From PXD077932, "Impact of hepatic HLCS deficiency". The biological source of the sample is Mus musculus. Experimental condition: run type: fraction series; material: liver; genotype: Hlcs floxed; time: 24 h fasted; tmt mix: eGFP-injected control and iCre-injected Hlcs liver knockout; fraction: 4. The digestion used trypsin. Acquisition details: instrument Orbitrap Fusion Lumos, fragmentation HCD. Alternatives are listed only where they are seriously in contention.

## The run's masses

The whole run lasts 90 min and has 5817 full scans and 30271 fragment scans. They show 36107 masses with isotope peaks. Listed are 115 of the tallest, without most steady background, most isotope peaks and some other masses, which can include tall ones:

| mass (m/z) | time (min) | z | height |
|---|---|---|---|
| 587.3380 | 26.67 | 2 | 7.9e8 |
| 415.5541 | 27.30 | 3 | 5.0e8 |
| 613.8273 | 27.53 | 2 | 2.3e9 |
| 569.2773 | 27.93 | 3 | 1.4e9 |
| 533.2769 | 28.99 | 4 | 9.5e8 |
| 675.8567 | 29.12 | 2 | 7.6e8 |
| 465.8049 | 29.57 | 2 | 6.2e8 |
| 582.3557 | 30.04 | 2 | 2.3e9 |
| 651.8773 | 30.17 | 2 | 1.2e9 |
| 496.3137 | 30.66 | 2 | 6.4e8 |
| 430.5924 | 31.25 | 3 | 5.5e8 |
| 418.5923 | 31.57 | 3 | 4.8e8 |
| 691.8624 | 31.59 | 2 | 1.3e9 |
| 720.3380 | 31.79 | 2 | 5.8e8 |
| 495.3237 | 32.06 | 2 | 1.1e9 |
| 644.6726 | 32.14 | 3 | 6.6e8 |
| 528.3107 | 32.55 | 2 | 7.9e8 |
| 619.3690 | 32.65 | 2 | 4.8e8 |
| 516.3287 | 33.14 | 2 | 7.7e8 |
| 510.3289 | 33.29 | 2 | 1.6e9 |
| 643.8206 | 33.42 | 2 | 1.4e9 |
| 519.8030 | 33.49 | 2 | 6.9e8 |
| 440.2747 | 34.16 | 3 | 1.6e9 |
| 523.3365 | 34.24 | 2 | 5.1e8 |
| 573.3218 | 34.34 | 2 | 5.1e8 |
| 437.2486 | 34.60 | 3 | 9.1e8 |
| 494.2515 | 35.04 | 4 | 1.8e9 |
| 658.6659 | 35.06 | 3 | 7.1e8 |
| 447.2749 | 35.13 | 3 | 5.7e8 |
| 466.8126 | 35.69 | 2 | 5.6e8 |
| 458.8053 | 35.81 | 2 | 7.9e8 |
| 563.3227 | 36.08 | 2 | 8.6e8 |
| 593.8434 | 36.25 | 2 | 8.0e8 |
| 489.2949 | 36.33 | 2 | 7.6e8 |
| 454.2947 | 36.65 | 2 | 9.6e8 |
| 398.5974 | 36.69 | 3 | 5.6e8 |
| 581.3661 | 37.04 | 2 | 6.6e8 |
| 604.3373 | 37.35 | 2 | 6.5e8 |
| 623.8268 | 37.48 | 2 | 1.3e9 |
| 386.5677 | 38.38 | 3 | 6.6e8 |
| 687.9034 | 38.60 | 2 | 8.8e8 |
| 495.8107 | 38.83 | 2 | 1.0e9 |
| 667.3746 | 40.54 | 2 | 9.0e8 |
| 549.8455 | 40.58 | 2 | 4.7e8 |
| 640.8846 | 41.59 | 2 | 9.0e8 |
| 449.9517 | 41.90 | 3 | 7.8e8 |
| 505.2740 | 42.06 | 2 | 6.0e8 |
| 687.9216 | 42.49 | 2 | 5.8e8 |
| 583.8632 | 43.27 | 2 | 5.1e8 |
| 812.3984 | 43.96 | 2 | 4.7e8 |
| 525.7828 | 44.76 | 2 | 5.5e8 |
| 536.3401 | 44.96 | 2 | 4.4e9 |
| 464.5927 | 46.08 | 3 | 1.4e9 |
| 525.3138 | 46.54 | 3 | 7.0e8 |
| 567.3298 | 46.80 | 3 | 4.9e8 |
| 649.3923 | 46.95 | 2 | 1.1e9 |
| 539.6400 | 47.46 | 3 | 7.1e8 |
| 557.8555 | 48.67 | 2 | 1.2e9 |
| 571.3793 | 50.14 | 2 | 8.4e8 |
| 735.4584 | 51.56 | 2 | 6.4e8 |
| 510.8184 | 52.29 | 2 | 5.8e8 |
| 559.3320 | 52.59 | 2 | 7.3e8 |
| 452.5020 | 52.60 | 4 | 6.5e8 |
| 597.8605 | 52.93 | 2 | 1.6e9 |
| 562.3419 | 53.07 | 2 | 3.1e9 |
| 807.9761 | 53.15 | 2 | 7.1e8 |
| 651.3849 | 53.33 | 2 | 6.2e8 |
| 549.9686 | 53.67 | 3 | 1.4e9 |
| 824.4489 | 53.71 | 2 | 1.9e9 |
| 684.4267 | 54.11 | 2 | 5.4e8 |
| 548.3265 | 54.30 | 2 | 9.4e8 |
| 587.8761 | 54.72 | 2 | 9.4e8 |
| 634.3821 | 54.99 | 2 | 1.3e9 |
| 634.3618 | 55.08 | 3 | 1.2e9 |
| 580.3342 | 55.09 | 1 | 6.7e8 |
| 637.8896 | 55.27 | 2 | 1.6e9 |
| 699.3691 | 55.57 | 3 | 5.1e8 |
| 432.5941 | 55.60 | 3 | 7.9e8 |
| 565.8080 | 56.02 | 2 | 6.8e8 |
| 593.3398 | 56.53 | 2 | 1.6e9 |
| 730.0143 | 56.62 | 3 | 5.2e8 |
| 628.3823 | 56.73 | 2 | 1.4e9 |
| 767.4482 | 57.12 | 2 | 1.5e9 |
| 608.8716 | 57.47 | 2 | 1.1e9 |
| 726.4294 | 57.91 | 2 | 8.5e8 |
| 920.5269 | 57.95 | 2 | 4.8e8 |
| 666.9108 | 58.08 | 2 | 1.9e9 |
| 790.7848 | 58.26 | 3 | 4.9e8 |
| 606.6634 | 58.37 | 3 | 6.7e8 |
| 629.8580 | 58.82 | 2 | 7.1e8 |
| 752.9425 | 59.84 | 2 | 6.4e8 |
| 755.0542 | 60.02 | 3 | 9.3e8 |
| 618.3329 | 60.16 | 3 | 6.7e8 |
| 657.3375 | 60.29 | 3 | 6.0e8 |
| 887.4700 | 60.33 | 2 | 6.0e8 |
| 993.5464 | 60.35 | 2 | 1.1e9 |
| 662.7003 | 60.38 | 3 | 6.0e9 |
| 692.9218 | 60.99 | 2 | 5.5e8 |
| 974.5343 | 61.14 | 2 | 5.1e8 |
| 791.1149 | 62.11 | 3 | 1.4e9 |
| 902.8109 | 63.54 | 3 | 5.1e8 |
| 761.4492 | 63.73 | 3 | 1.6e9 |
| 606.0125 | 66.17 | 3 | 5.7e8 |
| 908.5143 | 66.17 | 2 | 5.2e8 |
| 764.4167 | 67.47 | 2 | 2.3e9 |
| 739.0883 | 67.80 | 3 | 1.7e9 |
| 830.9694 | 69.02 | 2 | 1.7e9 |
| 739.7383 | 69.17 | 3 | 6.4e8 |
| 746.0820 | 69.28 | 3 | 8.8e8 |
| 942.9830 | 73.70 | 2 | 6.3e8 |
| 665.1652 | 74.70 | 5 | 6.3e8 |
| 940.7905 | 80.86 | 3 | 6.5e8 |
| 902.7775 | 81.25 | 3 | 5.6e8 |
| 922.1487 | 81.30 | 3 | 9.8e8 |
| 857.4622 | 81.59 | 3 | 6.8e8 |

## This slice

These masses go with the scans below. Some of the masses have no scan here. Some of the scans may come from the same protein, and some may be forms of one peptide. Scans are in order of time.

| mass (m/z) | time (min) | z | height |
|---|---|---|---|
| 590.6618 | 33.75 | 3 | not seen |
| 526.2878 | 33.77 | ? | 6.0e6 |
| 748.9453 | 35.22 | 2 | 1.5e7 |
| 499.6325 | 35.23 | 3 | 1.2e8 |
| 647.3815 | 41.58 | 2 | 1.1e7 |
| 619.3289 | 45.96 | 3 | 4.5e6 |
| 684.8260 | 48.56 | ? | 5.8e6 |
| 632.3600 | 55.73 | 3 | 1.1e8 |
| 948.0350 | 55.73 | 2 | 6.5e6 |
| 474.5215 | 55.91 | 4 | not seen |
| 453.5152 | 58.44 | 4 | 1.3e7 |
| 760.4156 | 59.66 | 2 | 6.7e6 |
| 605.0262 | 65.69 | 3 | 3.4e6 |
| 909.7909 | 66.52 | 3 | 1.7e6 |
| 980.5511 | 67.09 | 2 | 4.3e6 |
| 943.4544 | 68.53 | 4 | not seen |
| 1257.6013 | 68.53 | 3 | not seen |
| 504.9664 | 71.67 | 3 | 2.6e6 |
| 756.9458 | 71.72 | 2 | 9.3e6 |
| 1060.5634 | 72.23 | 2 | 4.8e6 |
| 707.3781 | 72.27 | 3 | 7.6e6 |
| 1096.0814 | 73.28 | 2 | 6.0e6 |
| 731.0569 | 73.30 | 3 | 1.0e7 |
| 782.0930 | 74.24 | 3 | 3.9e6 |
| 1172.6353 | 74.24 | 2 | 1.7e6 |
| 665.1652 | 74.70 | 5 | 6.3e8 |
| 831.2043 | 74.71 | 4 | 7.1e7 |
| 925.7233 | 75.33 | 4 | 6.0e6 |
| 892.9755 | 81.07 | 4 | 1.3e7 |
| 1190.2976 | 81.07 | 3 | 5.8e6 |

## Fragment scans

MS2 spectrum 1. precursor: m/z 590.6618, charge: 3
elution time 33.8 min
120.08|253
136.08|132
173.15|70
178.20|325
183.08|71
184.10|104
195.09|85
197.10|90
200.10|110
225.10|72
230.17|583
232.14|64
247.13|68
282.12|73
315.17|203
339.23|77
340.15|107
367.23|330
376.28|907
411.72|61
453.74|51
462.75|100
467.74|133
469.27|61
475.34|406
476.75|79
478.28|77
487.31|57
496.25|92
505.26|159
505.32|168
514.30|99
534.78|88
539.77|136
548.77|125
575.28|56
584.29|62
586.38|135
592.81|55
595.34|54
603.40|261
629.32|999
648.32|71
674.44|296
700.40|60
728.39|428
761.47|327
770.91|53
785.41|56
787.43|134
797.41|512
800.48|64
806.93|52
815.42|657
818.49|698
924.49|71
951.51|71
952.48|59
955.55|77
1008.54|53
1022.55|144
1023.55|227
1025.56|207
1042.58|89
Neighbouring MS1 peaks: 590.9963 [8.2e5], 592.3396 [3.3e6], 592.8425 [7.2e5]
Annotated peaks: b3 629.32, y1 376.28, y6 818.49, b5 815.42, whole tag 230.17, b5-H2O 797.41, b4 728.39, y2 475.34, b1 367.23, y5 761.47, y4 674.44, y3 603.40, imm(F) 120.08, y8-NH3 1025.56, b3++ 315.17, b7++ 505.26, b8-H2O++ 539.77, y3-NH3 586.38, a5 787.43, b6-H2O++ 467.74, b8++ 548.77, int(AQ) 200.10, b2 514.30, b7-H2O++ 496.25, int(SH-CO) 197.10, y8 1042.58, int(HG) 195.09, b6++ 476.75, a1 339.23, y7++ 478.28, y7 955.55, int(SHG) 282.12, int(SH) 225.10, a6 924.49, b10++ 648.32, y6-H2O 800.48, b9++ 584.29, y7-H2O++ 469.27, a4 700.40, b6 952.48, b9-H2O++ 575.28
ID: [+229.1629]-HFDVSHGSAQVK[+229.1629]
P(correct): 99%
Source protein: Hemoglobin subunit alpha (Hba, P01942) (or a close relative)

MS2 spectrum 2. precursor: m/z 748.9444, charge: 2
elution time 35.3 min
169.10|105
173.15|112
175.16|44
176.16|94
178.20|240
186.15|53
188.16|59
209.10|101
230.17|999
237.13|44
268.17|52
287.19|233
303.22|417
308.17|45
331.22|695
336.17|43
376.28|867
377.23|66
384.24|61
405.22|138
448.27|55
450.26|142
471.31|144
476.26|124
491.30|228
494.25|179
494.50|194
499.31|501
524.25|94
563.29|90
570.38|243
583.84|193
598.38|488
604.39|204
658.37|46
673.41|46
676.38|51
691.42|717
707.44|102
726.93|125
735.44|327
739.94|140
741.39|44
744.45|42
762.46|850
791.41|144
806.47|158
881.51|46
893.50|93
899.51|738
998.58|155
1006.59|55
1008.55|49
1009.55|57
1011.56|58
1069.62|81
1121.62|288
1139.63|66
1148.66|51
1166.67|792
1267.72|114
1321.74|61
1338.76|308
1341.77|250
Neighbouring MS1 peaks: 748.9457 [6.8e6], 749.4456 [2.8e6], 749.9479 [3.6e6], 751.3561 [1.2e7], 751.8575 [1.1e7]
Annotated peaks: whole tag 230.17, y1 376.28, y5 762.46, y9 1166.67, y6 899.51, y4 691.42, b1 331.22, b3 499.31, b4 598.38, a1 303.22, b5 735.44, b9 1121.62, a4 570.38, y2 491.30, y3 604.39, y9++ 583.84, b6 806.47, y7 998.58, a3 471.31, y6++ 450.26, prec-H2O++ 739.94, int(PAVH) 405.22, int(PAVHA) 476.26, int(PA) 169.10, a5 707.44, int(HA) 209.10, b7 893.50, int(PAVHAS) 563.29, y8 1069.62, b8 1006.59, int(PAV) 268.17, y9-H2O 1148.66, y4-H2O 673.41, y6-H2O 881.51, int(AVH) 308.17, int(VH) 237.13, y5-H2O 744.45
ID: [+229.1629]-TPAVHASLDK[+229.1629]
P(correct): 99%
Source protein: Hemoglobin subunit alpha (Hba, P01942) (or a close relative)

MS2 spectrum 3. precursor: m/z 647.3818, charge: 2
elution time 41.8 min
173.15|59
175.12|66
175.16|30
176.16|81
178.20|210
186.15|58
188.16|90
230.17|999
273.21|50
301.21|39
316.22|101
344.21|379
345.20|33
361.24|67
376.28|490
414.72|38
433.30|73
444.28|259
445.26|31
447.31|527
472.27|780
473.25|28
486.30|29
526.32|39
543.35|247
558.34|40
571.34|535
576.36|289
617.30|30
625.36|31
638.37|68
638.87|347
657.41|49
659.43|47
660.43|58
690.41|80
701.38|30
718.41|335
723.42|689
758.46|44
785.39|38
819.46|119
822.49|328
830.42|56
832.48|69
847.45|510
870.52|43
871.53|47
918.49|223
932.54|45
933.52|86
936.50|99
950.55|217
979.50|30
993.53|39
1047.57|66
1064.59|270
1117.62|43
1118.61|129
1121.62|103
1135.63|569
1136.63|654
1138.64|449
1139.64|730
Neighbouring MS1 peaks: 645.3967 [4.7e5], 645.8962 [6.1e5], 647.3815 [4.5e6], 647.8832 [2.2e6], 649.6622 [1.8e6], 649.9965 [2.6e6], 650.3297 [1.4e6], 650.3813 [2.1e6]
Annotated peaks: whole tag 230.17, b2 472.27, y4 723.42, b3 571.34, y2 447.31, b5 847.45, y1 376.28, b1 344.21, prec-NH3++ 638.87, b4 718.41, y5 822.49, y3 576.36, a2 444.28, a3 543.35, b6 918.49, y6 950.55, a5 819.46, a1 316.22, y6-NH3 933.52, a4 690.41, prec-H2O++ 638.37, b5-NH3 830.42, y6-H2O 932.54, y3-H2O 558.34, b4-NH3 701.38
ID: [+229.1629]-NQVFEAK[+229.1629]
P(correct): 99%
Source protein: Glutathione S-transferase Mu 7 (Gstm7, Q80W21)

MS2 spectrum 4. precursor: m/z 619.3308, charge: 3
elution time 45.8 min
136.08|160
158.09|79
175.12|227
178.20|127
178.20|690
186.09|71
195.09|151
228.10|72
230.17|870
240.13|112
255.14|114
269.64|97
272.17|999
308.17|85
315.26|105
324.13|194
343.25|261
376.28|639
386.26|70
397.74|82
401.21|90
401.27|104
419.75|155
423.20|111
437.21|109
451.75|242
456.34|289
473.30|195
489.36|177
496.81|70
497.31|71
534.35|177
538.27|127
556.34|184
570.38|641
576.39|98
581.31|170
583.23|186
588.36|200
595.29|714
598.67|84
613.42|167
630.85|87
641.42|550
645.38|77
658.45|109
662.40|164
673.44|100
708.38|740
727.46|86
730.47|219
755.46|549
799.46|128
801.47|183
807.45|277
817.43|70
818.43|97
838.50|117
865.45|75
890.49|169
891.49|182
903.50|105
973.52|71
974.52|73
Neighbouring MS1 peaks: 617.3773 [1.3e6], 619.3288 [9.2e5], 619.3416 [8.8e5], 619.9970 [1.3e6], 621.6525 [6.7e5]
Annotated peaks: y2 272.17, whole tag 230.17, y6 708.38, y5 595.29, b3 570.38, b4 641.42, b5 755.46, b2 456.34, y7 807.45, b1 343.25, y1 175.12, int(GHE) 324.13, y8-CH4SO M+1 891.49, y8-CH4SO 890.49, a4 613.42, int(GH) 195.09, y4 538.27, b6-CH4SO 838.50, y2-NH3 255.14, int(LGHE) 437.21, a1 315.26, y4++ 269.64, y3 401.21, a5 727.46, int(LGH) 308.17, y1-NH3 158.09, int(NA) 186.09
ID: [+229.1629]-LINANM[+15.9949]M[+15.9949]VLGHEPR
P(correct): 99%
Source protein: 26S proteasome non-ATPase regulatory subunit 14 (Psmd14, O35593)

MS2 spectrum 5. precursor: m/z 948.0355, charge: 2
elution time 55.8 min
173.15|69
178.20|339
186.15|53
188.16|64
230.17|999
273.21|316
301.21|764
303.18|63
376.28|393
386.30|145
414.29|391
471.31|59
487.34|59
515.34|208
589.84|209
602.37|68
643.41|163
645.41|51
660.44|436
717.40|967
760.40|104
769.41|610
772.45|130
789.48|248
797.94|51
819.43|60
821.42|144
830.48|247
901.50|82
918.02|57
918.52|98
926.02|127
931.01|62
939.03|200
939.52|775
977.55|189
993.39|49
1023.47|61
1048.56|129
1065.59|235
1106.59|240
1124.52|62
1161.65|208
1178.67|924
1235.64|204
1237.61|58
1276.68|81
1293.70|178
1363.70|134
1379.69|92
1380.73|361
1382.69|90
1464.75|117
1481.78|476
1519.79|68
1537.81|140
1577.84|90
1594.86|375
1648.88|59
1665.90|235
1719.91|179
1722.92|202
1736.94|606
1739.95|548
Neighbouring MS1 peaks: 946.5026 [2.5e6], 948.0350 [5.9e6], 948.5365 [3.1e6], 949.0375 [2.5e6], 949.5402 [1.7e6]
Annotated peaks: whole tag 230.17, b5 717.40, y7 1178.67, prec-NH3++ 939.52, b1 301.21, y10 1481.78, y3 660.44, y1 376.28, b2 414.29, y11 1594.86, y9 1380.73, a1 273.21, y4 789.48, b6 830.48, b8 1106.59, y6 1065.59, y7++ 589.84, y7-NH3 1161.65, b3 515.34, b9 1235.64, prec-H2O++ 939.03, b7 977.55, y8 1293.70, y3-NH3 643.41, a2 386.30, b10 1363.70, y4-NH3 772.45, y6-NH3 1048.56, y10-NH3 1464.75, b11++ 760.40, y5 918.52, y11-NH3 1577.84, y5-NH3 901.50, y8-NH3 1276.68, b4 602.37, b11 1519.79, a3 487.34, y11++ 797.94
ID: [+229.1629]-ALTSDIFEEQRK[+229.1629]
P(correct): 99%
Source protein: Ribosyldihydronicotinamide dehydrogenase [quinone] (Nqo2, Q9JI75)

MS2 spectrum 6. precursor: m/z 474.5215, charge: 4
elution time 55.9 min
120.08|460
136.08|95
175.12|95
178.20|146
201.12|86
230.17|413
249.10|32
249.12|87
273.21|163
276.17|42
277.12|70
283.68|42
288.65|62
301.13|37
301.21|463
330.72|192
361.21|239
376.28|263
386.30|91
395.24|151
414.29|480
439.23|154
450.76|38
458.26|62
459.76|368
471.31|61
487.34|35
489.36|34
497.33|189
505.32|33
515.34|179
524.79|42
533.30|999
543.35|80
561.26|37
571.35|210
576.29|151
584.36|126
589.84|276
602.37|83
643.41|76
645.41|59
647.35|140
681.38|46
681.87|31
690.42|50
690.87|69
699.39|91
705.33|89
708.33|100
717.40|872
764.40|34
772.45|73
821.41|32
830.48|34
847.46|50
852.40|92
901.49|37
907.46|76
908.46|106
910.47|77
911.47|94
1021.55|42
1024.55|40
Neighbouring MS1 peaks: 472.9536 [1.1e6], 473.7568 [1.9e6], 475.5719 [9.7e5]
The same neutral mass as scan 5, in a different charge state and at about the same time. The peaks in common include scan 5's b1, b2, b3, b4, b5, b6, y1 and y7++.
Annotated peaks: y6++ 533.30, b5 717.40, b2 414.29, b1 301.21, imm(F) 120.08, whole tag 230.17, y5++ 459.76, y7++ 589.84, y1 376.28, y3++ 330.72, b3-H2O 497.33, b3 515.34, a1 273.21, y4++ 395.24, y8++ 647.35, b4-H2O 584.36, a2 386.30, b5-H2O 699.39, int(FE-CO) 249.12, b4 602.37, y3-NH3 643.41, y4-NH3 772.45, int(FE) 277.12, y9++ 690.87, y6-NH3++ 524.79, y5-H2O++ 450.76, y5-NH3 901.49, a3 487.34, b6 830.48, y9-H2O++ 681.87
ID: [+229.1629]-ALTSDIFEEQRK[+229.1629]
P(correct): 99%
Source protein: Ribosyldihydronicotinamide dehydrogenase [quinone] (Nqo2, Q9JI75)

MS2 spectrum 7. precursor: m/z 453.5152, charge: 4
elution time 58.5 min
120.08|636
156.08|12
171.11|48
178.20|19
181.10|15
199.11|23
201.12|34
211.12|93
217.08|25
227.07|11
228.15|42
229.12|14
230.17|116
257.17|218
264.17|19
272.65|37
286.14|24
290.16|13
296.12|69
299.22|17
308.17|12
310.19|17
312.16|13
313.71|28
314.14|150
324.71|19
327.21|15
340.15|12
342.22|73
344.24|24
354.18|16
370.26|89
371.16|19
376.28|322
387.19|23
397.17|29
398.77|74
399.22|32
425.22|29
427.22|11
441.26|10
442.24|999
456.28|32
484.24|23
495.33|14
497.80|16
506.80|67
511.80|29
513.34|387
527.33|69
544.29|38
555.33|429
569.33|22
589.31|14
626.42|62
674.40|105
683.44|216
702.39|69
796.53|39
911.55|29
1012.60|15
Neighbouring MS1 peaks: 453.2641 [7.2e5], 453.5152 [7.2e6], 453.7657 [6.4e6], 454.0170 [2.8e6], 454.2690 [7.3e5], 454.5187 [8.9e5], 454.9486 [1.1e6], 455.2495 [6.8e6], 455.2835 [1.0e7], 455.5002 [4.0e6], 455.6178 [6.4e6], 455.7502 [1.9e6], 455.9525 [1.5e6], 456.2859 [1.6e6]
Annotated peaks: b4 442.24, imm(F) 120.08, b5 555.33, y2 513.34, y1 376.28, y2++ 257.17, y4 683.44, int(PTD) 314.14, whole tag 230.17, a6 674.40, b2-NH3 211.12, y5++ 398.77, y4++ 342.22, b6 702.39, int(PTD-H2O) 296.12, a5 527.33, y7++ 506.80, y3 626.42, int(IG) 171.11, b2 228.15, y5 796.53, int(DL-CO) 201.12, int(DIGL) 399.22, y6++ 456.28, b4-NH3 425.22, y6 911.55, y3++ 313.71, int(TD) 217.08, int(DIG) 286.14, int(PT) 199.11, int(TDIG) 387.19, int(PTDIG) 484.24, b3-NH3 310.19, a3 299.22, y7-H2O++ 497.80, y7 1012.60, int(PT-H2O) 181.10, b3 327.21, int(DL) 229.12, y2-H2O 495.33, int(GLH) 308.17, int(PTDI) 427.22
ID: ARVDLFPTDIGLHK[+229.1629]
P(correct): 99%
Source protein: Protein-glutamine gamma-glutamyltransferase 2 (Tgm2, P21981)

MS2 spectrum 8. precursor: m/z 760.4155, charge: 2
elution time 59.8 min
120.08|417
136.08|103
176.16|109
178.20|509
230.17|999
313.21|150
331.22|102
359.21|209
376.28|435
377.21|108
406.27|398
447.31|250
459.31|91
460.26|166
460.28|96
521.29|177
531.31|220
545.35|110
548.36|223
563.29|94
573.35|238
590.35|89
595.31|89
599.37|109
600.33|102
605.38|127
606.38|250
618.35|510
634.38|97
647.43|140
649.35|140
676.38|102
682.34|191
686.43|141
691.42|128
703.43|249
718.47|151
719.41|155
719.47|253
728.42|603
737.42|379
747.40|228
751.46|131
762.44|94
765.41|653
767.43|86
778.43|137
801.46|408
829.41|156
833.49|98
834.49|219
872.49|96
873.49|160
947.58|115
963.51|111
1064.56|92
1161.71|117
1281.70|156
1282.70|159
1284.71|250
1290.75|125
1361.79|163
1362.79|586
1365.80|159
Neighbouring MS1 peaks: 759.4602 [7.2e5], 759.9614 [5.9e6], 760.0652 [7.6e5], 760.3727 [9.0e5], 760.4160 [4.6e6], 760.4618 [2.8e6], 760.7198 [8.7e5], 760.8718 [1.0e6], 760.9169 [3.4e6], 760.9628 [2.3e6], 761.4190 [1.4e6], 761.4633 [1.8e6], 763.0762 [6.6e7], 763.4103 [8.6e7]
Annotated peaks: whole tag 230.17, b5-CH4SO 765.41, prec-CH4SO++ 728.42, b4-CH4SO 618.35, y1 376.28, imm(F) 120.08, b3-CH4SO 531.31, b4 682.34, b5 829.41, y4 691.42, b1 377.21, b2-CH4SO 460.28, y2-H2O 459.31, b3 595.31
ID: [+229.1629]-M[+15.9949]FASFP[+15.9949]TTK[+229.1629]
P(correct): 40%
Source protein: Hemoglobin subunit alpha (Hba, P01942) (or a close relative), if the peptide is right

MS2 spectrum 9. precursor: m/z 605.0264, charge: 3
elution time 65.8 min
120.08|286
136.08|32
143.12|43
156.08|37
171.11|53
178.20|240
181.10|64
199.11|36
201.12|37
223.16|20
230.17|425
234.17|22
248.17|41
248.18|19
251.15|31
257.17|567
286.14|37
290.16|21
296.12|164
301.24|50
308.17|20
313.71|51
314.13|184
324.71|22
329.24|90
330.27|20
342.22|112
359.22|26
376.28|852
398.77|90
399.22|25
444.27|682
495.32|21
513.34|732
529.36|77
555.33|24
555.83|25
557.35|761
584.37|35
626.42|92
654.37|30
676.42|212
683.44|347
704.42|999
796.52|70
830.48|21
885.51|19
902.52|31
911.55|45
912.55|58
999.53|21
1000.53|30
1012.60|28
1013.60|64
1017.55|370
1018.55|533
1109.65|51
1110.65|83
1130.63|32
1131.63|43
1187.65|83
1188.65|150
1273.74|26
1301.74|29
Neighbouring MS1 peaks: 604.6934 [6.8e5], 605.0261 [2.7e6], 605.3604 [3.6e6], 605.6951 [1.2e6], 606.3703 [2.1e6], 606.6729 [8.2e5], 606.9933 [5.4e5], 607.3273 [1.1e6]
Against scan 7, the neutral mass is about 2.03 Da heavier. The peaks in common include scan 7's y3, y3++, y4, y4++, y5, y5++, y6 and y7. Moved by the same mass: scan 7's b3 to 329.24 (b1 here), b4 to 444.27 (b2 here), b5 to 557.35 (b3 here), b6 to 704.42 (b4 here).
Annotated peaks: b4 704.42, y1 376.28, b3 557.35, y2 513.34, b2 444.27, y2++ 257.17, whole tag 230.17, b7 1017.55, y4 683.44, imm(F) 120.08, a4 676.42, int(PTD) 314.13, int(PTD-H2O) 296.12, y4++ 342.22, y3 626.42, b1 329.24, y5++ 398.77, b9 1187.65, a3 529.36, y5 796.52, int(PT-H2O) 181.10, int(IG) 171.11, y3++ 313.71, y8 1109.65, a1 301.24, y6 911.55, b8 M+1 1131.63, int(IG-CO) 143.12, int(DIG) 286.14, int(PT) 199.11, b8 1130.63, int(LH) 251.15, b6 902.52, y7 1012.60, int(DIGL) 399.22, y8++ M+1 555.83, y8++ 555.33, y2-H2O 495.32, b7-H2O 999.53, int(GLH) 308.17, int(LH-CO) 223.16
ID: [+229.1629]-VDLFPTDIGLHK[+229.1629]
P(correct): 99%
Source protein: Protein-glutamine gamma-glutamyltransferase 2 (Tgm2, P21981)

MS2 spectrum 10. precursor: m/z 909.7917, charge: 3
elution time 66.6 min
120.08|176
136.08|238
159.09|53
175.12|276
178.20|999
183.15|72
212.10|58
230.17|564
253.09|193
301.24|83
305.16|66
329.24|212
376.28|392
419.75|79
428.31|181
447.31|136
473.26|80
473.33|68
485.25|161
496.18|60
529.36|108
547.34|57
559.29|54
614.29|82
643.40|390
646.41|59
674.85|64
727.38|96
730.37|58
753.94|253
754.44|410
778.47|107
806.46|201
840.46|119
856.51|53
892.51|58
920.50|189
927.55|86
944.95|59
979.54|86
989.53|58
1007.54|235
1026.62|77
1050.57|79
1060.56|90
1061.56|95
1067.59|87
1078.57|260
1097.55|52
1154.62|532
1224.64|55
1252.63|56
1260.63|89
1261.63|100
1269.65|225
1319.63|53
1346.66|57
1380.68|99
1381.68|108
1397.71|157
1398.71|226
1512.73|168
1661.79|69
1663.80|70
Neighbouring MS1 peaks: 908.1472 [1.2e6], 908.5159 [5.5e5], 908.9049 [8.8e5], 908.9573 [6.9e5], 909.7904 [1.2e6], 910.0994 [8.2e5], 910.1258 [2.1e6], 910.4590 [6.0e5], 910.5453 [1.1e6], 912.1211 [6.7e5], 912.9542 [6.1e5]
Annotated peaks: whole tag 230.17, y9 1154.62, b4 643.40, y1 175.12, b8 1078.57, imm(Y) 136.08, b7 1007.54, y11 M+1 1398.71, y10 1269.65, b1 329.24, b5 806.46, int(HD) 253.09, b6 920.50, b2 428.31, imm(F) 120.08, y12 1512.73, y3 485.25, y11 1397.71, y6 840.46, b3 529.36, y11-NH3 M+1 1381.68, a5 778.47, y11-NH3 1380.68, y5 727.38, b8-H2O M+1 1061.56, b8-H2O 1060.56, y8 1067.59, a7 979.54, a1 301.24, y4 614.29, a8 1050.57, y2-NH3 305.16, int(HDQN[+0.9840]) 496.18, b7-H2O 989.53, a6 892.51, y10-NH3 1252.63
ID: [+229.1629]-VVTNYNSAHDQN[+0.9840]SNLLIEYFR
P(correct): 99%
Source protein: Protein-glutamine gamma-glutamyltransferase 2 (Tgm2, P21981)

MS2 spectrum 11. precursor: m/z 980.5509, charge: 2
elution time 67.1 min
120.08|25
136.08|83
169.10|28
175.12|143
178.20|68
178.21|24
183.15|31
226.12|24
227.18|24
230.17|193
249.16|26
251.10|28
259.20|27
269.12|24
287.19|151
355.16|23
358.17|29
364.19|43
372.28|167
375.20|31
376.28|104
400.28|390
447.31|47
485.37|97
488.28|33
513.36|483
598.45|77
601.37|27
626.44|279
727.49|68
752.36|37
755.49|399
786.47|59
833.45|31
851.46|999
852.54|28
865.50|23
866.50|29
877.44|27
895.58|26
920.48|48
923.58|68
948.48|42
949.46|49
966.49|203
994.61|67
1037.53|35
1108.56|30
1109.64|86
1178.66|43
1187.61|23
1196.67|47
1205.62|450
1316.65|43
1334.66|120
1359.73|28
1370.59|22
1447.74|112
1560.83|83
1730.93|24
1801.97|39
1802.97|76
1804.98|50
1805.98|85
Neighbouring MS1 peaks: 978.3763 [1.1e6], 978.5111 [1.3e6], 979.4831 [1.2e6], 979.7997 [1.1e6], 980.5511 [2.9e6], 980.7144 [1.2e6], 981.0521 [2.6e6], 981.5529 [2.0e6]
Annotated peaks: y7 851.46, b3 513.36, y11 1205.62, b5 755.49, b2 400.28, b4 626.44, y8 966.49, whole tag 230.17, a2 372.28, b1 287.19, y1 175.12, y12 1334.66, y13 1447.74, a3 485.37, b9 1109.64, imm(Y) 136.08, y14 1560.83, a4 598.45, b7 923.58, a5 727.49, b8 994.61, y8-NH3 949.46, b10 1196.67, int(SYL) 364.19, y12-H2O 1316.65, b10-H2O 1178.66, y8-H2O 948.48, y9 1037.53, y4 488.28, y7-H2O 833.45, y3 375.20, y10 1108.56, y3-NH3 358.17, int(PA) 169.10, int(SY) 251.10, b11 1359.73, b6 852.54, y5 601.37, a1 259.20, a7 895.58, int(LL) 227.18, int(PAAN[+0.9840]) 355.16, y11-H2O 1187.61
ID: [+229.1629]-GLLIEPAAN[+0.9840]SYLLAER
P(correct): 99%
Source protein: Protein-glutamine gamma-glutamyltransferase 2 (Tgm2, P21981)

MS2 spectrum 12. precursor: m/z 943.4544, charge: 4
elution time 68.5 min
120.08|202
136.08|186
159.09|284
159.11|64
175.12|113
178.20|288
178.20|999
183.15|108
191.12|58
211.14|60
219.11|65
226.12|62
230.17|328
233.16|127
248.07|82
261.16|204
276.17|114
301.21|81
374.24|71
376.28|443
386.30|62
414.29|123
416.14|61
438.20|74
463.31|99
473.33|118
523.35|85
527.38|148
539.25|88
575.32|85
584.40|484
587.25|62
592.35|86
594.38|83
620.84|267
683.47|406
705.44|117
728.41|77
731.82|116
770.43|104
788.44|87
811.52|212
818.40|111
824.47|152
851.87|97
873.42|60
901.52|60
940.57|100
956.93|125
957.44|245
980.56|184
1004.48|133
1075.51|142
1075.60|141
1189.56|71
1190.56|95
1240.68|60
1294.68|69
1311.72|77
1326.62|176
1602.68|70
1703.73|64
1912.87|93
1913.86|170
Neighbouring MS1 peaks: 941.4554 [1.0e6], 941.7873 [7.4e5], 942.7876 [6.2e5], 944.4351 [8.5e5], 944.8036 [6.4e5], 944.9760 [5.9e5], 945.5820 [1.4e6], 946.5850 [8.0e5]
Annotated peaks: b4 584.40, b5 683.47, whole tag 230.17, imm(W) 159.09, y16++ M+1 957.44, b6 811.52, y11 1326.62, y16 M+1 1913.86, b3 527.38, y9 1075.51, y8 1004.48, y16++ 956.93, b2 414.29, y1 175.12, y7 818.40, b7 940.57, y14++ 851.87, y10 M+1 1190.56, y16 1912.87, y5 575.32, b1 301.21, b11 1311.72, y10 1189.56, b11-NH3 1294.68, a2 386.30, int(PLTC[+57.0215]D) 587.25, b10 1240.68
ID: [+229.1629]-AILGVQEENGAWSC[+57.0215]LPLTC[+57.0215]DHNAWNEAELSR at M+1
P(correct): 99%
Source protein: [Pyruvate dehydrogenase [acetyl-transferring]]-phosphatase 2, mitochondrial (Pdp2, Q504M2)

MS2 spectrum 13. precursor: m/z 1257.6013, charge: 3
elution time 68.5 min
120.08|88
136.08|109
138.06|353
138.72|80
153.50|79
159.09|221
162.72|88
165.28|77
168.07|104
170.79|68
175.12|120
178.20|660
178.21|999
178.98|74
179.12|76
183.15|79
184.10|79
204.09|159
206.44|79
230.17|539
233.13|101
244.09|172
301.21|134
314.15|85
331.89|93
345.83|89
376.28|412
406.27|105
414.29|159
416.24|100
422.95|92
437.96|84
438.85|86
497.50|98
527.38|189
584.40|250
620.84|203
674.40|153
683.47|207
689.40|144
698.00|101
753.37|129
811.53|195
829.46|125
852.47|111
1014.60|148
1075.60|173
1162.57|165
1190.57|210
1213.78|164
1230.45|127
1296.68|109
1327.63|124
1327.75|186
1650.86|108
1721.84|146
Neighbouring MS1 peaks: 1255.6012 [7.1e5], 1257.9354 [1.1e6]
Annotated peaks: whole tag 230.17, b4 584.40, imm(W) 159.09, b5 683.47, b6 811.53, b3 527.38, b2 414.29, b1 301.21, y1 175.12
ID: [+229.1629]-AILGVQEENGAWSC[+57.0215]LPLTC[+57.0215]DHNAWNEAELSR at M+1
P(correct): 40%
Other possibilities: [+229.1629]-AILGVQEENGAWSC[+57.0215]LPLTC[+57.0215]DHN[+0.9840]AWNEAELSR (10%); [+229.1629]-AILGVQEENGAWSC[+57.0215]LPLTC[+57.0215]DHNAWN[+0.9840]EAELSR (10%)
The extra dalton could be deamidation or an isotope peak.
Source protein: [Pyruvate dehydrogenase [acetyl-transferring]]-phosphatase 2, mitochondrial (Pdp2, Q504M2), if the peptide is right

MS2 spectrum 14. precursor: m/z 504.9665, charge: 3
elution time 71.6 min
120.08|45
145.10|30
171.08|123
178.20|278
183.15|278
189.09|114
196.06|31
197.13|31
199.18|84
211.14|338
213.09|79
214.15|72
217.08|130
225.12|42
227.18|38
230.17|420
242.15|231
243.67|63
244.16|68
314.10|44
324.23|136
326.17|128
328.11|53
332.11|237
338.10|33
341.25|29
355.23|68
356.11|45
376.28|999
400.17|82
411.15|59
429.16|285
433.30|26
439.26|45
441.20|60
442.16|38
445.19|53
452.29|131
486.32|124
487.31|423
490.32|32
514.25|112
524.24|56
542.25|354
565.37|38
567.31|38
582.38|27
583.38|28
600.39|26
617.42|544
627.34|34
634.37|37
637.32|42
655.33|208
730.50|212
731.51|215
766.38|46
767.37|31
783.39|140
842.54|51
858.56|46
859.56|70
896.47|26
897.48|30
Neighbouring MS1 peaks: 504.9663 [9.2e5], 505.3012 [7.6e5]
Annotated peaks: y1 376.28, y3 617.42, y2-NH3 487.31, whole tag 230.17, b5 542.25, int(PL) 211.14, b4 429.16, int(PL-CO) 183.15, b3 332.11, int(LQ) 242.15, y4 730.50, b6 655.33, b7 783.39, int(PLL) 324.23, int(PLLQ) 452.29, b2 217.08, int(DPL) 326.17, y6++ 486.32, a2 189.09, a5 514.25, int(LL-CO) 199.18, int(DP) 213.09, int(LQ-CO) 214.15, int(LLQ) 355.23, y2-NH3++ 244.16, int(DDPL) 441.20, b4-H2O 411.15, b5-H2O 524.24, int(DDP) 328.11, y5 858.56, int(DPLL) 439.26, b3-H2O 314.10, b6-H2O 637.32, int(PLLQL) 565.37, int(LL) 227.18, a6 627.34, b8 M+1 897.48, y3-NH3 600.39, b8 896.47
ID: TDDPLLQLLQK[+229.1629]
P(correct): 99%
Source protein: m7GpppX diphosphatase (Dcps, Q9DAR7)

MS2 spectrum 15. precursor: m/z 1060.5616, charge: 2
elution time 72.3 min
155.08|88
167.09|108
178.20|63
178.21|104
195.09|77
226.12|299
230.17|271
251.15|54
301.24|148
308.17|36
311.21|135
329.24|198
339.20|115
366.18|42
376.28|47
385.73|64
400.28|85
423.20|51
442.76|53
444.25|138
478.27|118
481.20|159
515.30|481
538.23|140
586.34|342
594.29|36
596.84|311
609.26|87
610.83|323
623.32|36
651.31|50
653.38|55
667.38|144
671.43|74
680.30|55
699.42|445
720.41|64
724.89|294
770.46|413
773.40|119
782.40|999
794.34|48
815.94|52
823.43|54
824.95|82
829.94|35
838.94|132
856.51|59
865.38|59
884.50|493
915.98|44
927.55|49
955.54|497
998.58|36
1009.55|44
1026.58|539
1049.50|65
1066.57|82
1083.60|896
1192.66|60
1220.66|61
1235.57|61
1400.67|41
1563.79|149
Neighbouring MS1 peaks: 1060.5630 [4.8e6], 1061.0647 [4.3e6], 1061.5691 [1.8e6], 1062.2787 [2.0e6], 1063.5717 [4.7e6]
Annotated peaks: b14++ 782.40, b10 1083.60, b9 1026.58, b8 955.54, b7 884.50, b3 515.30, b5 699.42, b6 770.46, b4 586.34, b11++ 610.83, int(PGA) 226.12, b13++ 724.89, whole tag 230.17, b1 329.24, int(HLDD) 481.20, b14 1563.79, a1 301.24, b12++ 667.38, y5 444.25, b15++ 838.94, b14-H2O++ 773.40, int(LPGA) 339.20, int(GH-CO) 167.09, int(PG) 155.08, b2 400.28, b10-NH3 1066.57, int(GH) 195.09, a5 671.43, b11 1220.66, a11 1192.66, a7 856.51, int(HL) 251.15, int(GHLD) 423.20, a8 927.55, b9-NH3 1009.55, b17++ 915.98, int(HLD) 366.18, int(GHL) 308.17, a9 998.58, b15-H2O++ 829.94
ID: [+229.1629]-VADALANAAGHLDDLPGALS
P(correct): 99%
Source protein: a variant or close relative of Hemoglobin subunit alpha (Hba, P01942)

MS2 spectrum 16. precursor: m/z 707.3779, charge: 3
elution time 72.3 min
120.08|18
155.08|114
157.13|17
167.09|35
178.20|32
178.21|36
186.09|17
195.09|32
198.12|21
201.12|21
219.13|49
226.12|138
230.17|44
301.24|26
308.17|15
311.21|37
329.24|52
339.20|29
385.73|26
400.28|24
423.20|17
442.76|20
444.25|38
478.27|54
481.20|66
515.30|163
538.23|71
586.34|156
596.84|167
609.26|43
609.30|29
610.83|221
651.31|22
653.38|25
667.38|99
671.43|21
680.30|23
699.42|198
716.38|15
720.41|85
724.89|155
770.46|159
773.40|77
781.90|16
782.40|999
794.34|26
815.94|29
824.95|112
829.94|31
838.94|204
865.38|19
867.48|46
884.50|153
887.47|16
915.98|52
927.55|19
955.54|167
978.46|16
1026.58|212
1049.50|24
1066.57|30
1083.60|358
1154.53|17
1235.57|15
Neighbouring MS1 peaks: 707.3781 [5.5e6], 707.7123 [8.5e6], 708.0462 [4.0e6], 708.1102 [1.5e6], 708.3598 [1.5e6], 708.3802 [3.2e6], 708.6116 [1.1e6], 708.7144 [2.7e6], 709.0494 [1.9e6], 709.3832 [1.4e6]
Same neutral mass as scan 15, at another charge and at about the same time. Recurring here: that scan's b10, b11++, b12++, b13++, b14++, b15++, b17++ and y5.
Annotated peaks: b14++ 782.40, b10 1083.60, b11++ 610.83, b9 1026.58, b15++ 838.94, b5 699.42, b8 955.54, b3 515.30, b6 770.46, b4 586.34, b13++ 724.89, b7 884.50, int(PGA) 226.12, int(PG) 155.08, b12++ 667.38, b14-H2O++ 773.40, int(HLDD) 481.20, b1 329.24, b17++ 915.98, y2 219.13, b7-NH3 867.48, whole tag 230.17, y5 444.25, int(GH-CO) 167.09, int(GH) 195.09, b15-H2O++ 829.94, b10-NH3 1066.57, int(LPGA) 339.20, a1 301.24, b2 400.28, a5 671.43, y2-H2O 201.12, a8 927.55, int(GHLD) 423.20, int(AN) 186.09, b16++ 887.47, int(GHL) 308.17, b13-NH3++ 716.38
ID: [+229.1629]-VADALANAAGHLDDLPGALS
P(correct): 99%
Source protein: a variant or close relative of Hemoglobin subunit alpha (Hba, P01942)

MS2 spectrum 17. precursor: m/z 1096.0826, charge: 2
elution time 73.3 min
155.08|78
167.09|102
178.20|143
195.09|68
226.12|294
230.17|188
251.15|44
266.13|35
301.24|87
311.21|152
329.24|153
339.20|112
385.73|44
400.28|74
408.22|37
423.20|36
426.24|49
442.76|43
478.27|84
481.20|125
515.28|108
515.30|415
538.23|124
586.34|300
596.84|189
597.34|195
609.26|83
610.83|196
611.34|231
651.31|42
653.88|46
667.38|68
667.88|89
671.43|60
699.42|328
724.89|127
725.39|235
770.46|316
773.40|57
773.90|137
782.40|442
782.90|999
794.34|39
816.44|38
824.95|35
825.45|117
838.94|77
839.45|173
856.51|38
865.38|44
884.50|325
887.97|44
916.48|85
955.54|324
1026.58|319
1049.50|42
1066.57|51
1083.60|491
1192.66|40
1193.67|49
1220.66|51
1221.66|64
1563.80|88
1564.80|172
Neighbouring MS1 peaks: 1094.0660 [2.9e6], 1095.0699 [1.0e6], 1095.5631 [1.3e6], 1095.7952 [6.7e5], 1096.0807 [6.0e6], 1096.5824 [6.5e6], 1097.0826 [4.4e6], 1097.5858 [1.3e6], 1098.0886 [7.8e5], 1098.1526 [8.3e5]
Against scan 16, the neutral mass is about 71.04 Da heavier. Shared peaks include that scan's b8, b9, b10, b11++, b12++, b13++, b14++ and b15++. Moved by the same mass: scan 16's y5 to 515.28 (y6 here).
Annotated peaks: b10 1083.60, b14++ 782.40, b3 515.30, b5 699.42, b7 884.50, b8 955.54, b9 1026.58, b6 770.46, b4 586.34, int(PGA) 226.12, y8-H2O 725.39, b11++ M+1 611.34, b11++ 610.83, whole tag 230.17, b1 329.24, b13++ 724.89, int(HLDD) 481.20, int(LPGA) 339.20, y6 515.28, int(GH-CO) 167.09, b12++ M+1 667.88, b14 1563.80, a1 301.24, int(PG) 155.08, b15++ 838.94, b2 400.28, int(GH) 195.09, b12++ 667.38, b11 M+1 1221.66, a5 671.43, b14-H2O++ 773.40, b10-NH3 1066.57, b11 1220.66, int(PGALS) 426.24, a11 M+1 1193.67, int(HL) 251.15, a11 1192.66, a7 856.51, int(GHLD) 423.20, int(AGH) 266.13
ID: [+229.1629]-VADALANAAGHLDDLPGALSA
P(correct): 99%
Source protein: a variant or close relative of Hemoglobin subunit alpha (Hba, P01942)

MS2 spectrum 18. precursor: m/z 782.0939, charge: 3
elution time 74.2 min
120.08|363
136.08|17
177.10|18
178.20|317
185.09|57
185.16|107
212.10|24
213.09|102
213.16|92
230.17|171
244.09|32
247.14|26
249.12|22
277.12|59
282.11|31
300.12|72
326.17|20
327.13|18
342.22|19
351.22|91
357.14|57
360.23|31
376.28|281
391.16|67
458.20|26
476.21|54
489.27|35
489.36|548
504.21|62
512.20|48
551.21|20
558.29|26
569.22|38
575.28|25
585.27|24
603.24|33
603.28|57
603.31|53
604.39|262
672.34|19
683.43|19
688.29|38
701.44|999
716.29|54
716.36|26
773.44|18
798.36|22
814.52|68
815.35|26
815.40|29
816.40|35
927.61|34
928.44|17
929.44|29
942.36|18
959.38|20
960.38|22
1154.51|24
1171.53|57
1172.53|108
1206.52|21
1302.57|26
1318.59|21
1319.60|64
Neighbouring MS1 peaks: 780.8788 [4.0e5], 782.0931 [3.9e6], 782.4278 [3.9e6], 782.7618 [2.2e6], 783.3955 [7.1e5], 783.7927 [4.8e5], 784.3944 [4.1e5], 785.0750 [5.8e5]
Annotated peaks: y4 701.44, y2 489.36, imm(F) 120.08, y1 376.28, y3 604.39, whole tag 230.17, a2 185.16, int(PD) 213.09, b2 213.16, y4++ 351.22, int(DPS) 300.12, y5 814.52, int(FEN) 391.16, int(PSDGF) 504.21, int(FE) 277.12, int(PSDG) 357.14, int(PS) 185.09, b11 1171.53, int(PSDGFV) 603.28, b5 603.31, int(PDPSD) 512.20, int(PDPSDG) 569.22, b4 489.27, y6 927.61, int(EN) 244.09, b3 360.23, int(DPS-H2O) 282.11, b7 815.40, int(VF) 247.14, b11-NH3 1154.51, int(NP) 212.10, int(FE-CO) 249.12, b12 1318.59, int(IPD) 326.17, y4-H2O 683.43, b3-H2O 342.22, int(NPD) 327.13
ID: IVFENPDPSDGFVLIPDLK[+229.1629]
P(correct): 99%
Source protein: m7GpppX diphosphatase (Dcps, Q9DAR7)

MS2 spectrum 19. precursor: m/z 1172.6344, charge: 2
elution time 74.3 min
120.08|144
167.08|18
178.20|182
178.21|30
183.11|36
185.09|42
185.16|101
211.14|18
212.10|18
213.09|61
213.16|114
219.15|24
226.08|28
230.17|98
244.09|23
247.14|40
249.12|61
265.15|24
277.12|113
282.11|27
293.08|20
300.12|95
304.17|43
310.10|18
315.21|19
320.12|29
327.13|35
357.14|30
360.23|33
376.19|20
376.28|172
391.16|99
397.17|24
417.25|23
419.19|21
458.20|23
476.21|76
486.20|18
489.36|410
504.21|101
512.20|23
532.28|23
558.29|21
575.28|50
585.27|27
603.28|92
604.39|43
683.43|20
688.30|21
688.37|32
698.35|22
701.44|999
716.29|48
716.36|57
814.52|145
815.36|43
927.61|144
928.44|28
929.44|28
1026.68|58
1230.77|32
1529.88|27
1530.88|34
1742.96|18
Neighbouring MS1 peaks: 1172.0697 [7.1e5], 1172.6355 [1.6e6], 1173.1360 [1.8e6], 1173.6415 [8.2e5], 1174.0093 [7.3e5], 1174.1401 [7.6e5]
The same neutral mass as scan 18, at another charge and at about the same time. Shared peaks include scan 18's b2, b3, y1, y2, y3, y4, y5 and y6.
Annotated peaks: y4 701.44, y2 489.36, y1 376.28, y5 814.52, y6 927.61, imm(F) 120.08, b2 213.16, int(FE) 277.12, a2 185.16, int(PSDGF) 504.21, int(FEN) 391.16, whole tag 230.17, int(DPS) 300.12, int(PSDGFV) 603.28, int(FE-CO) 249.12, int(PD) 213.09, y7 1026.68, int(GFV) 304.17, y3 604.39, int(PS) 185.09, int(VF) 247.14, int(NPD) 327.13, y12 M+1 1530.88, b3 360.23, y9 1230.77, int(PSDG) 357.14, int(DGF) 320.12, int(EN-H2O) 226.08, int(DPS-H2O) 282.11, y12 1529.88, int(VF-CO) 219.15, int(PDPS) 397.17, int(PDPSD) 512.20, int(GFVL) 417.25, int(EN) 244.09, int(DGFV) 419.19, int(VFE) 376.19, y4-H2O 683.43, int(NP) 212.10, int(PS-H2O) 167.08, int(IP) 211.14
ID: IVFENPDPSDGFVLIPDLK[+229.1629]
P(correct): 99%
Source protein: m7GpppX diphosphatase (Dcps, Q9DAR7)

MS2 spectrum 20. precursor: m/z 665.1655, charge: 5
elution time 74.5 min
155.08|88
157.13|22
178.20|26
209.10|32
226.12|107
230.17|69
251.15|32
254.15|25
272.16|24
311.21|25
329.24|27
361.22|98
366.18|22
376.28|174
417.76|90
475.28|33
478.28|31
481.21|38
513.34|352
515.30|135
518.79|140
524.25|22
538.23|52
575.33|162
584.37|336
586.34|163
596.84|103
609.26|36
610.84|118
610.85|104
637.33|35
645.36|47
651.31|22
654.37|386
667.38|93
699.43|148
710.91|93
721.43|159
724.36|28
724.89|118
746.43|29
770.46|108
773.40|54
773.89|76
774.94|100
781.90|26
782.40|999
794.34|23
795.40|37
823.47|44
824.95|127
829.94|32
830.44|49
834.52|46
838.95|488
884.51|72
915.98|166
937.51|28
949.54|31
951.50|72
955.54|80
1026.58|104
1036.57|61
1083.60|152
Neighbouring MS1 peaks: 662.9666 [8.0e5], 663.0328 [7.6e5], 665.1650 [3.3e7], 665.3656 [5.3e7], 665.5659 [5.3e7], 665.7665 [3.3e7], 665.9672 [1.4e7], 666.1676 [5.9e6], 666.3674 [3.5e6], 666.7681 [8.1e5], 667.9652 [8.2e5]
Against scan 17, the neutral mass is about 1130.64 Da heavier. The peaks in common include that scan's b8, b9, b10, b11++, b12++, b13++, b14++ and b15++.
Annotated peaks: b14++ 782.40, b15++ 838.95, y10++ 654.37, y2 513.34, y3 584.37, y1 376.28, b17++ 915.98, b4 586.34, y8++ 575.33, y4 721.43, b10 1083.60, b5 699.43, y7++ 518.79, b3 515.30, b11++ 610.84, b13++ 724.89, b6 770.46, int(PGA) 226.12, y9++ 610.85, b9 1026.58, y13++ 774.94, y4++ 361.22, y11++ 710.91, b12++ 667.38, y5++ 417.76, int(PG) 155.08, b8 955.54, b14-NH3++ 773.89, b7 884.51, b18++ 951.50, whole tag 230.17, y7 1036.57, b14-H2O++ 773.40, b15-NH3++ 830.44, y10-H2O++ 645.36, y5 834.52, y14++ 823.47, int(HLDD) 481.21, y6++ 475.28, int(HL) 251.15, int(HA) 209.10, b15-H2O++ 829.94, y6 949.54, y12++ 746.43, b1 329.24, int(ALS-H2O) 254.15, int(ALS) 272.16, int(HLD) 366.18
ID: [+229.1629]-VADALANAAGHLDDLPGALSALSDLHAHK[+229.1629]
P(correct): 99%
Source protein: a variant or close relative of Hemoglobin subunit alpha (Hba, P01942)

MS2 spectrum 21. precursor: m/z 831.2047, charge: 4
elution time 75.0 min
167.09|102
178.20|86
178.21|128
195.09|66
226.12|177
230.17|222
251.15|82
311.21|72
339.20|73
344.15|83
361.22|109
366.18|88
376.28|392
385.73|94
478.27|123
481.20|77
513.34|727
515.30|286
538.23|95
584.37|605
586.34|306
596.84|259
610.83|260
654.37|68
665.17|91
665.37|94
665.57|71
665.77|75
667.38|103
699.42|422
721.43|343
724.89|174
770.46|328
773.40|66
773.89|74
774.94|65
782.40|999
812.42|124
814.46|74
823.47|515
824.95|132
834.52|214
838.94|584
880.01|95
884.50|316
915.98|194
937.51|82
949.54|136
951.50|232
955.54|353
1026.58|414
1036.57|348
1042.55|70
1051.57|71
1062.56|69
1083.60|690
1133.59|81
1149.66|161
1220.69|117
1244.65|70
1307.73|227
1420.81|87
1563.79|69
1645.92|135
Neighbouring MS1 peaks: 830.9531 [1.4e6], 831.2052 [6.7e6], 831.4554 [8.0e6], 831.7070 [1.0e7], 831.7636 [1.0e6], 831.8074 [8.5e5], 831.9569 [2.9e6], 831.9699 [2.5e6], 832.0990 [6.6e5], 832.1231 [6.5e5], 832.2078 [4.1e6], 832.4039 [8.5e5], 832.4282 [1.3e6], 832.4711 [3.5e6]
Same neutral mass as scan 20, in a different charge state and at about the same time. The peaks in common include scan 20's y4, y4++, y5, y6, y7, y10++, y13++ and y14++.
Annotated peaks: b14++ 782.40, y2 513.34, b10 1083.60, y3 584.37, b15++ 838.94, y14++ 823.47, b5 699.42, b9 1026.58, y1 376.28, b8 955.54, y7 1036.57, y4 721.43, b6 770.46, b7 884.50, b4 586.34, b3 515.30, b11++ 610.83, b18++ 951.50, y10 1307.73, whole tag 230.17, y5 834.52, b17++ 915.98, int(PGA) 226.12, b13++ 724.89, y8 1149.66, y6 949.54, y14 1645.92, y9 1220.69, y4++ 361.22, b12++ 667.38, int(GH-CO) 167.09, y15++ 880.01, int(HLD) 366.18, y11 1420.81, int(LDD) 344.15, int(HL) 251.15, int(HLDD) 481.20, y14-H2O++ 814.46, b14-NH3++ 773.89, int(LPGA) 339.20, b20-H2O++ 1042.55, b24++ 1244.65, b14 1563.79, y10++ 654.37, b14-H2O++ 773.40, int(GH) 195.09, y13++ 774.94
ID: [+229.1629]-VADALANAAGHLDDLPGALSALSDLHAHK[+229.1629]
P(correct): 99%
Source protein: a variant or close relative of Hemoglobin subunit alpha (Hba, P01942)

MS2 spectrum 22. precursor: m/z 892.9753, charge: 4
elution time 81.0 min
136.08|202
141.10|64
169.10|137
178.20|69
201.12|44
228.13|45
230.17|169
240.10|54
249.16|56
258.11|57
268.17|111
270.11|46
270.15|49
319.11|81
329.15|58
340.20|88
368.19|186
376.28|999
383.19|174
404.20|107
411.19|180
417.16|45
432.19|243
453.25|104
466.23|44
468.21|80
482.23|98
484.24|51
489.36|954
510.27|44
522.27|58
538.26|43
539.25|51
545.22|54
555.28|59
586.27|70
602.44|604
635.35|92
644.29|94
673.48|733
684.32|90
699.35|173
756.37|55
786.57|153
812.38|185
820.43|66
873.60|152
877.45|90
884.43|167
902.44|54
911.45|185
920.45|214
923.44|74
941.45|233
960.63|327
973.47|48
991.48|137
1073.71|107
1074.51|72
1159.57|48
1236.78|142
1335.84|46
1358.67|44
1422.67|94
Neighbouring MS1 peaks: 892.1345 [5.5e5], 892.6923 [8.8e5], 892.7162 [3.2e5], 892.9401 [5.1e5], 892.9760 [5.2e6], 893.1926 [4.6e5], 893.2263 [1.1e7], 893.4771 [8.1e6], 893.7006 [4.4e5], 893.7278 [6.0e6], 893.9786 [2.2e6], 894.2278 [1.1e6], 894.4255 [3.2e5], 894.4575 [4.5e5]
Annotated peaks: y1 376.28, y2 489.36, y4 673.48, y3 602.44, y7 960.63, b5 432.19, b11 941.45, imm(Y) 136.08, b5-CH4SO 368.19, int(PPTD) 411.19, int(PAVD) 383.19, b8 699.35, whole tag 230.17, b10 884.43, y5 786.57, y6 873.60, y9 1236.78, int(AP) 169.10, int(PGL) 268.17, y8 1073.71, a5 404.20, int(PGLGQ) 453.25, int(PPTDA) 482.23, b16 1422.67, b8-CH4SO 635.35, b11-CH4SO 877.45, int(GGGM[+15.9949]) 319.11, b11-H2O 923.44, b7 586.27, b10-CH4SO 820.43, int(AP-CO) 141.10, int(PAVDTA) 555.28, b7-CH4SO 522.27, int(AEQ) 329.15, int(EQ) 258.11, b9 756.37, int(EQ-H2O) 240.10, int(PAVDT) 484.24, y10 1335.84, b3 228.13, int(DTAE) 417.16, int(PGLGQG) 510.27, b16-CH4SO 1358.67, int(IS) 201.12
ID: LGGGM[+15.9949]PGLGQGPPTDAPAVDTAEQVYISSLALLK[+229.1629]
P(correct): 95%
Source protein: 26S proteasome non-ATPase regulatory subunit 14 (Psmd14, O35593)

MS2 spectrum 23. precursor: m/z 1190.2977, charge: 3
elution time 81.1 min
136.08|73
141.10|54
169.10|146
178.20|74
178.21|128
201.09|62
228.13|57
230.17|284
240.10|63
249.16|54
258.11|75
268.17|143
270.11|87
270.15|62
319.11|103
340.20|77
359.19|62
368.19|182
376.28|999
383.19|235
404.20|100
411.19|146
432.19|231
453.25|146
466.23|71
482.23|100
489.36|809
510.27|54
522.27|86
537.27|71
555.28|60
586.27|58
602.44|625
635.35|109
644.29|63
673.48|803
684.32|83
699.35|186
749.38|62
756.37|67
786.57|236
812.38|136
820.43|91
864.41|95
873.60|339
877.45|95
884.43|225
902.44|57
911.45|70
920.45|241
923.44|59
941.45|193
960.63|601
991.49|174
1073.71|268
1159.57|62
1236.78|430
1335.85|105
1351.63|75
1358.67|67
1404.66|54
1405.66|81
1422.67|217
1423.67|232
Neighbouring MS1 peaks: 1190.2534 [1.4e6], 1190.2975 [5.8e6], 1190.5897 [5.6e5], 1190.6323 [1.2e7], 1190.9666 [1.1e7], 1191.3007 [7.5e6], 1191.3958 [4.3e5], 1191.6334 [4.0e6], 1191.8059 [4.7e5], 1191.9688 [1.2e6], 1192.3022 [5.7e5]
The same neutral mass as scan 22, in a different charge state and at about the same time. The peaks in common include that scan's y3, y4, y5, y6, y7, y8, y9 and y10.
Annotated peaks: y1 376.28, y2 489.36, y4 673.48, y3 602.44, y7 960.63, y9 1236.78, y6 873.60, whole tag 230.17, y8 1073.71, y5 786.57, int(PAVD) 383.19, b16 M+1 1423.67, b5 432.19, b10 884.43, b16 1422.67, b11 941.45, b8 699.35, b5-CH4SO 368.19, int(AP) 169.10, int(PPTD) 411.19, int(PGLGQ) 453.25, int(PGL) 268.17, b8-CH4SO 635.35, y10 1335.85, int(GGGM[+15.9949]) 319.11, int(PPTDA) 482.23, a5 404.20, b11-CH4SO 877.45, b10-CH4SO 820.43, b7-CH4SO 522.27, b16-NH3 1405.66, int(EQ) 258.11, b15 1351.63, imm(Y) 136.08, b9 756.37, b16-CH4SO 1358.67, int(EQ-H2O) 240.10, int(SSLA) 359.19, int(AE) 201.09, int(PAVDTA) 555.28, b11-H2O 923.44, b7 586.27, b3 228.13, int(PGLGQG) 510.27, b16-H2O 1404.66, int(AP-CO) 141.10
ID: LGGGM[+15.9949]PGLGQGPPTDAPAVDTAEQVYISSLALLK[+229.1629]
P(correct): 95%
Source protein: 26S proteasome non-ATPase regulatory subunit 14 (Psmd14, O35593)

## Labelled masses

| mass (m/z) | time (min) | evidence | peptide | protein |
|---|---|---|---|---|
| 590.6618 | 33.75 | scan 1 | [+229.1629]-HFDVSHGSAQVK[+229.1629] | Hba (or a close relative) |
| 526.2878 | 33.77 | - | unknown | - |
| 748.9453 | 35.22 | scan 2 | [+229.1629]-TPAVHASLDK[+229.1629] | Hba (or a close relative) |
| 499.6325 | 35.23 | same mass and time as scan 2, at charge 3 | [+229.1629]-TPAVHASLDK[+229.1629] | Hba (or a close relative) |
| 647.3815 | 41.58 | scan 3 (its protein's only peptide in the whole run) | [+229.1629]-NQVFEAK[+229.1629] | Gstm7 (rests on one peptide) |
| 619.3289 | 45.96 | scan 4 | [+229.1629]-LINANM[+15.9949]M[+15.9949]VLGHEPR | Psmd14 |
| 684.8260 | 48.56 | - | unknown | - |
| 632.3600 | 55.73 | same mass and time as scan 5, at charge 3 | [+229.1629]-ALTSDIFEEQRK[+229.1629] | Nqo2 |
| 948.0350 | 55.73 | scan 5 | [+229.1629]-ALTSDIFEEQRK[+229.1629] | Nqo2 |
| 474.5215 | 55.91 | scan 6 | [+229.1629]-ALTSDIFEEQRK[+229.1629] | Nqo2 |
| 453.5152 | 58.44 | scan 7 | ARVDLFPTDIGLHK[+229.1629] | Tgm2 |
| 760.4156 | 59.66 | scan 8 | [+229.1629]-M[+15.9949]FASFP[+15.9949]TTK[+229.1629] (only a guess) | Hba (or a close relative), if the peptide is right |
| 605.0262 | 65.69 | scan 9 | [+229.1629]-VDLFPTDIGLHK[+229.1629] | Tgm2 |
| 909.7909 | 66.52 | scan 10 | [+229.1629]-VVTNYNSAHDQN[+0.9840]SNLLIEYFR | Tgm2 |
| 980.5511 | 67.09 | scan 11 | [+229.1629]-GLLIEPAAN[+0.9840]SYLLAER | Tgm2 |
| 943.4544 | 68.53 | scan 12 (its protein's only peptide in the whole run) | [+229.1629]-AILGVQEENGAWSC[+57.0215]LPLTC[+57.0215]DHNAWNEAELSR at M+1 | Pdp2 (rests on one peptide) |
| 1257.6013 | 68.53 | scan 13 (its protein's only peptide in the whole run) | [+229.1629]-AILGVQEENGAWSC[+57.0215]LPLTC[+57.0215]DHNAWNEAELSR at M+1 (only a guess) | Pdp2, if the peptide is right (rests on one peptide) |
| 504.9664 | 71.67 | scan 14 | TDDPLLQLLQK[+229.1629] | Dcps |
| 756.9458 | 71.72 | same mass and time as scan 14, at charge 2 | TDDPLLQLLQK[+229.1629] | Dcps |
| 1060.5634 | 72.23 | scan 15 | [+229.1629]-VADALANAAGHLDDLPGALS | a variant or close relative of Hba |
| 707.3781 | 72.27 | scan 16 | [+229.1629]-VADALANAAGHLDDLPGALS | a variant or close relative of Hba |
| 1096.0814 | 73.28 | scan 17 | [+229.1629]-VADALANAAGHLDDLPGALSA | a variant or close relative of Hba |
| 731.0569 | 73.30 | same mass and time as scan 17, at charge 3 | [+229.1629]-VADALANAAGHLDDLPGALSA | a variant or close relative of Hba |
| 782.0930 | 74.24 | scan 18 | IVFENPDPSDGFVLIPDLK[+229.1629] | Dcps |
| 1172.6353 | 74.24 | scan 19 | IVFENPDPSDGFVLIPDLK[+229.1629] | Dcps |
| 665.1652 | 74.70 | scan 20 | [+229.1629]-VADALANAAGHLDDLPGALSALSDLHAHK[+229.1629] | a variant or close relative of Hba |
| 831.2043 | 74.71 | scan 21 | [+229.1629]-VADALANAAGHLDDLPGALSALSDLHAHK[+229.1629] | a variant or close relative of Hba |
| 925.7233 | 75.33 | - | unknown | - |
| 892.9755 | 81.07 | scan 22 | LGGGM[+15.9949]PGLGQGPPTDAPAVDTAEQVYISSLALLK[+229.1629] | Psmd14 |
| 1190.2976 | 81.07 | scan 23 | LGGGM[+15.9949]PGLGQGPPTDAPAVDTAEQVYISSLALLK[+229.1629] | Psmd14 |

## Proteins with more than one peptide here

- Scans 1, 2, 15, 16, 17, 20 and 21: 5 peptides of Hemoglobin subunit alpha (Hba, P01942) or of its close relatives. Scan 8 may belong here too.
- Scans 4, 22 and 23: 2 peptides of 26S proteasome non-ATPase regulatory subunit 14 (Psmd14, O35593). These scans cover residues 7-40 and 162-175 of its 310 residues.
- Scans 7, 9, 10 and 11: 4 peptides of Protein-glutamine gamma-glutamyltransferase 2 (Tgm2, P21981). These scans cover residues 297-317, 564-579 and 649-662 of its 686 residues.
- Scans 14, 18 and 19: 2 peptides of m7GpppX diphosphatase (Dcps, Q9DAR7). These scans cover residues 188-206 and 322-332 of its 338 residues.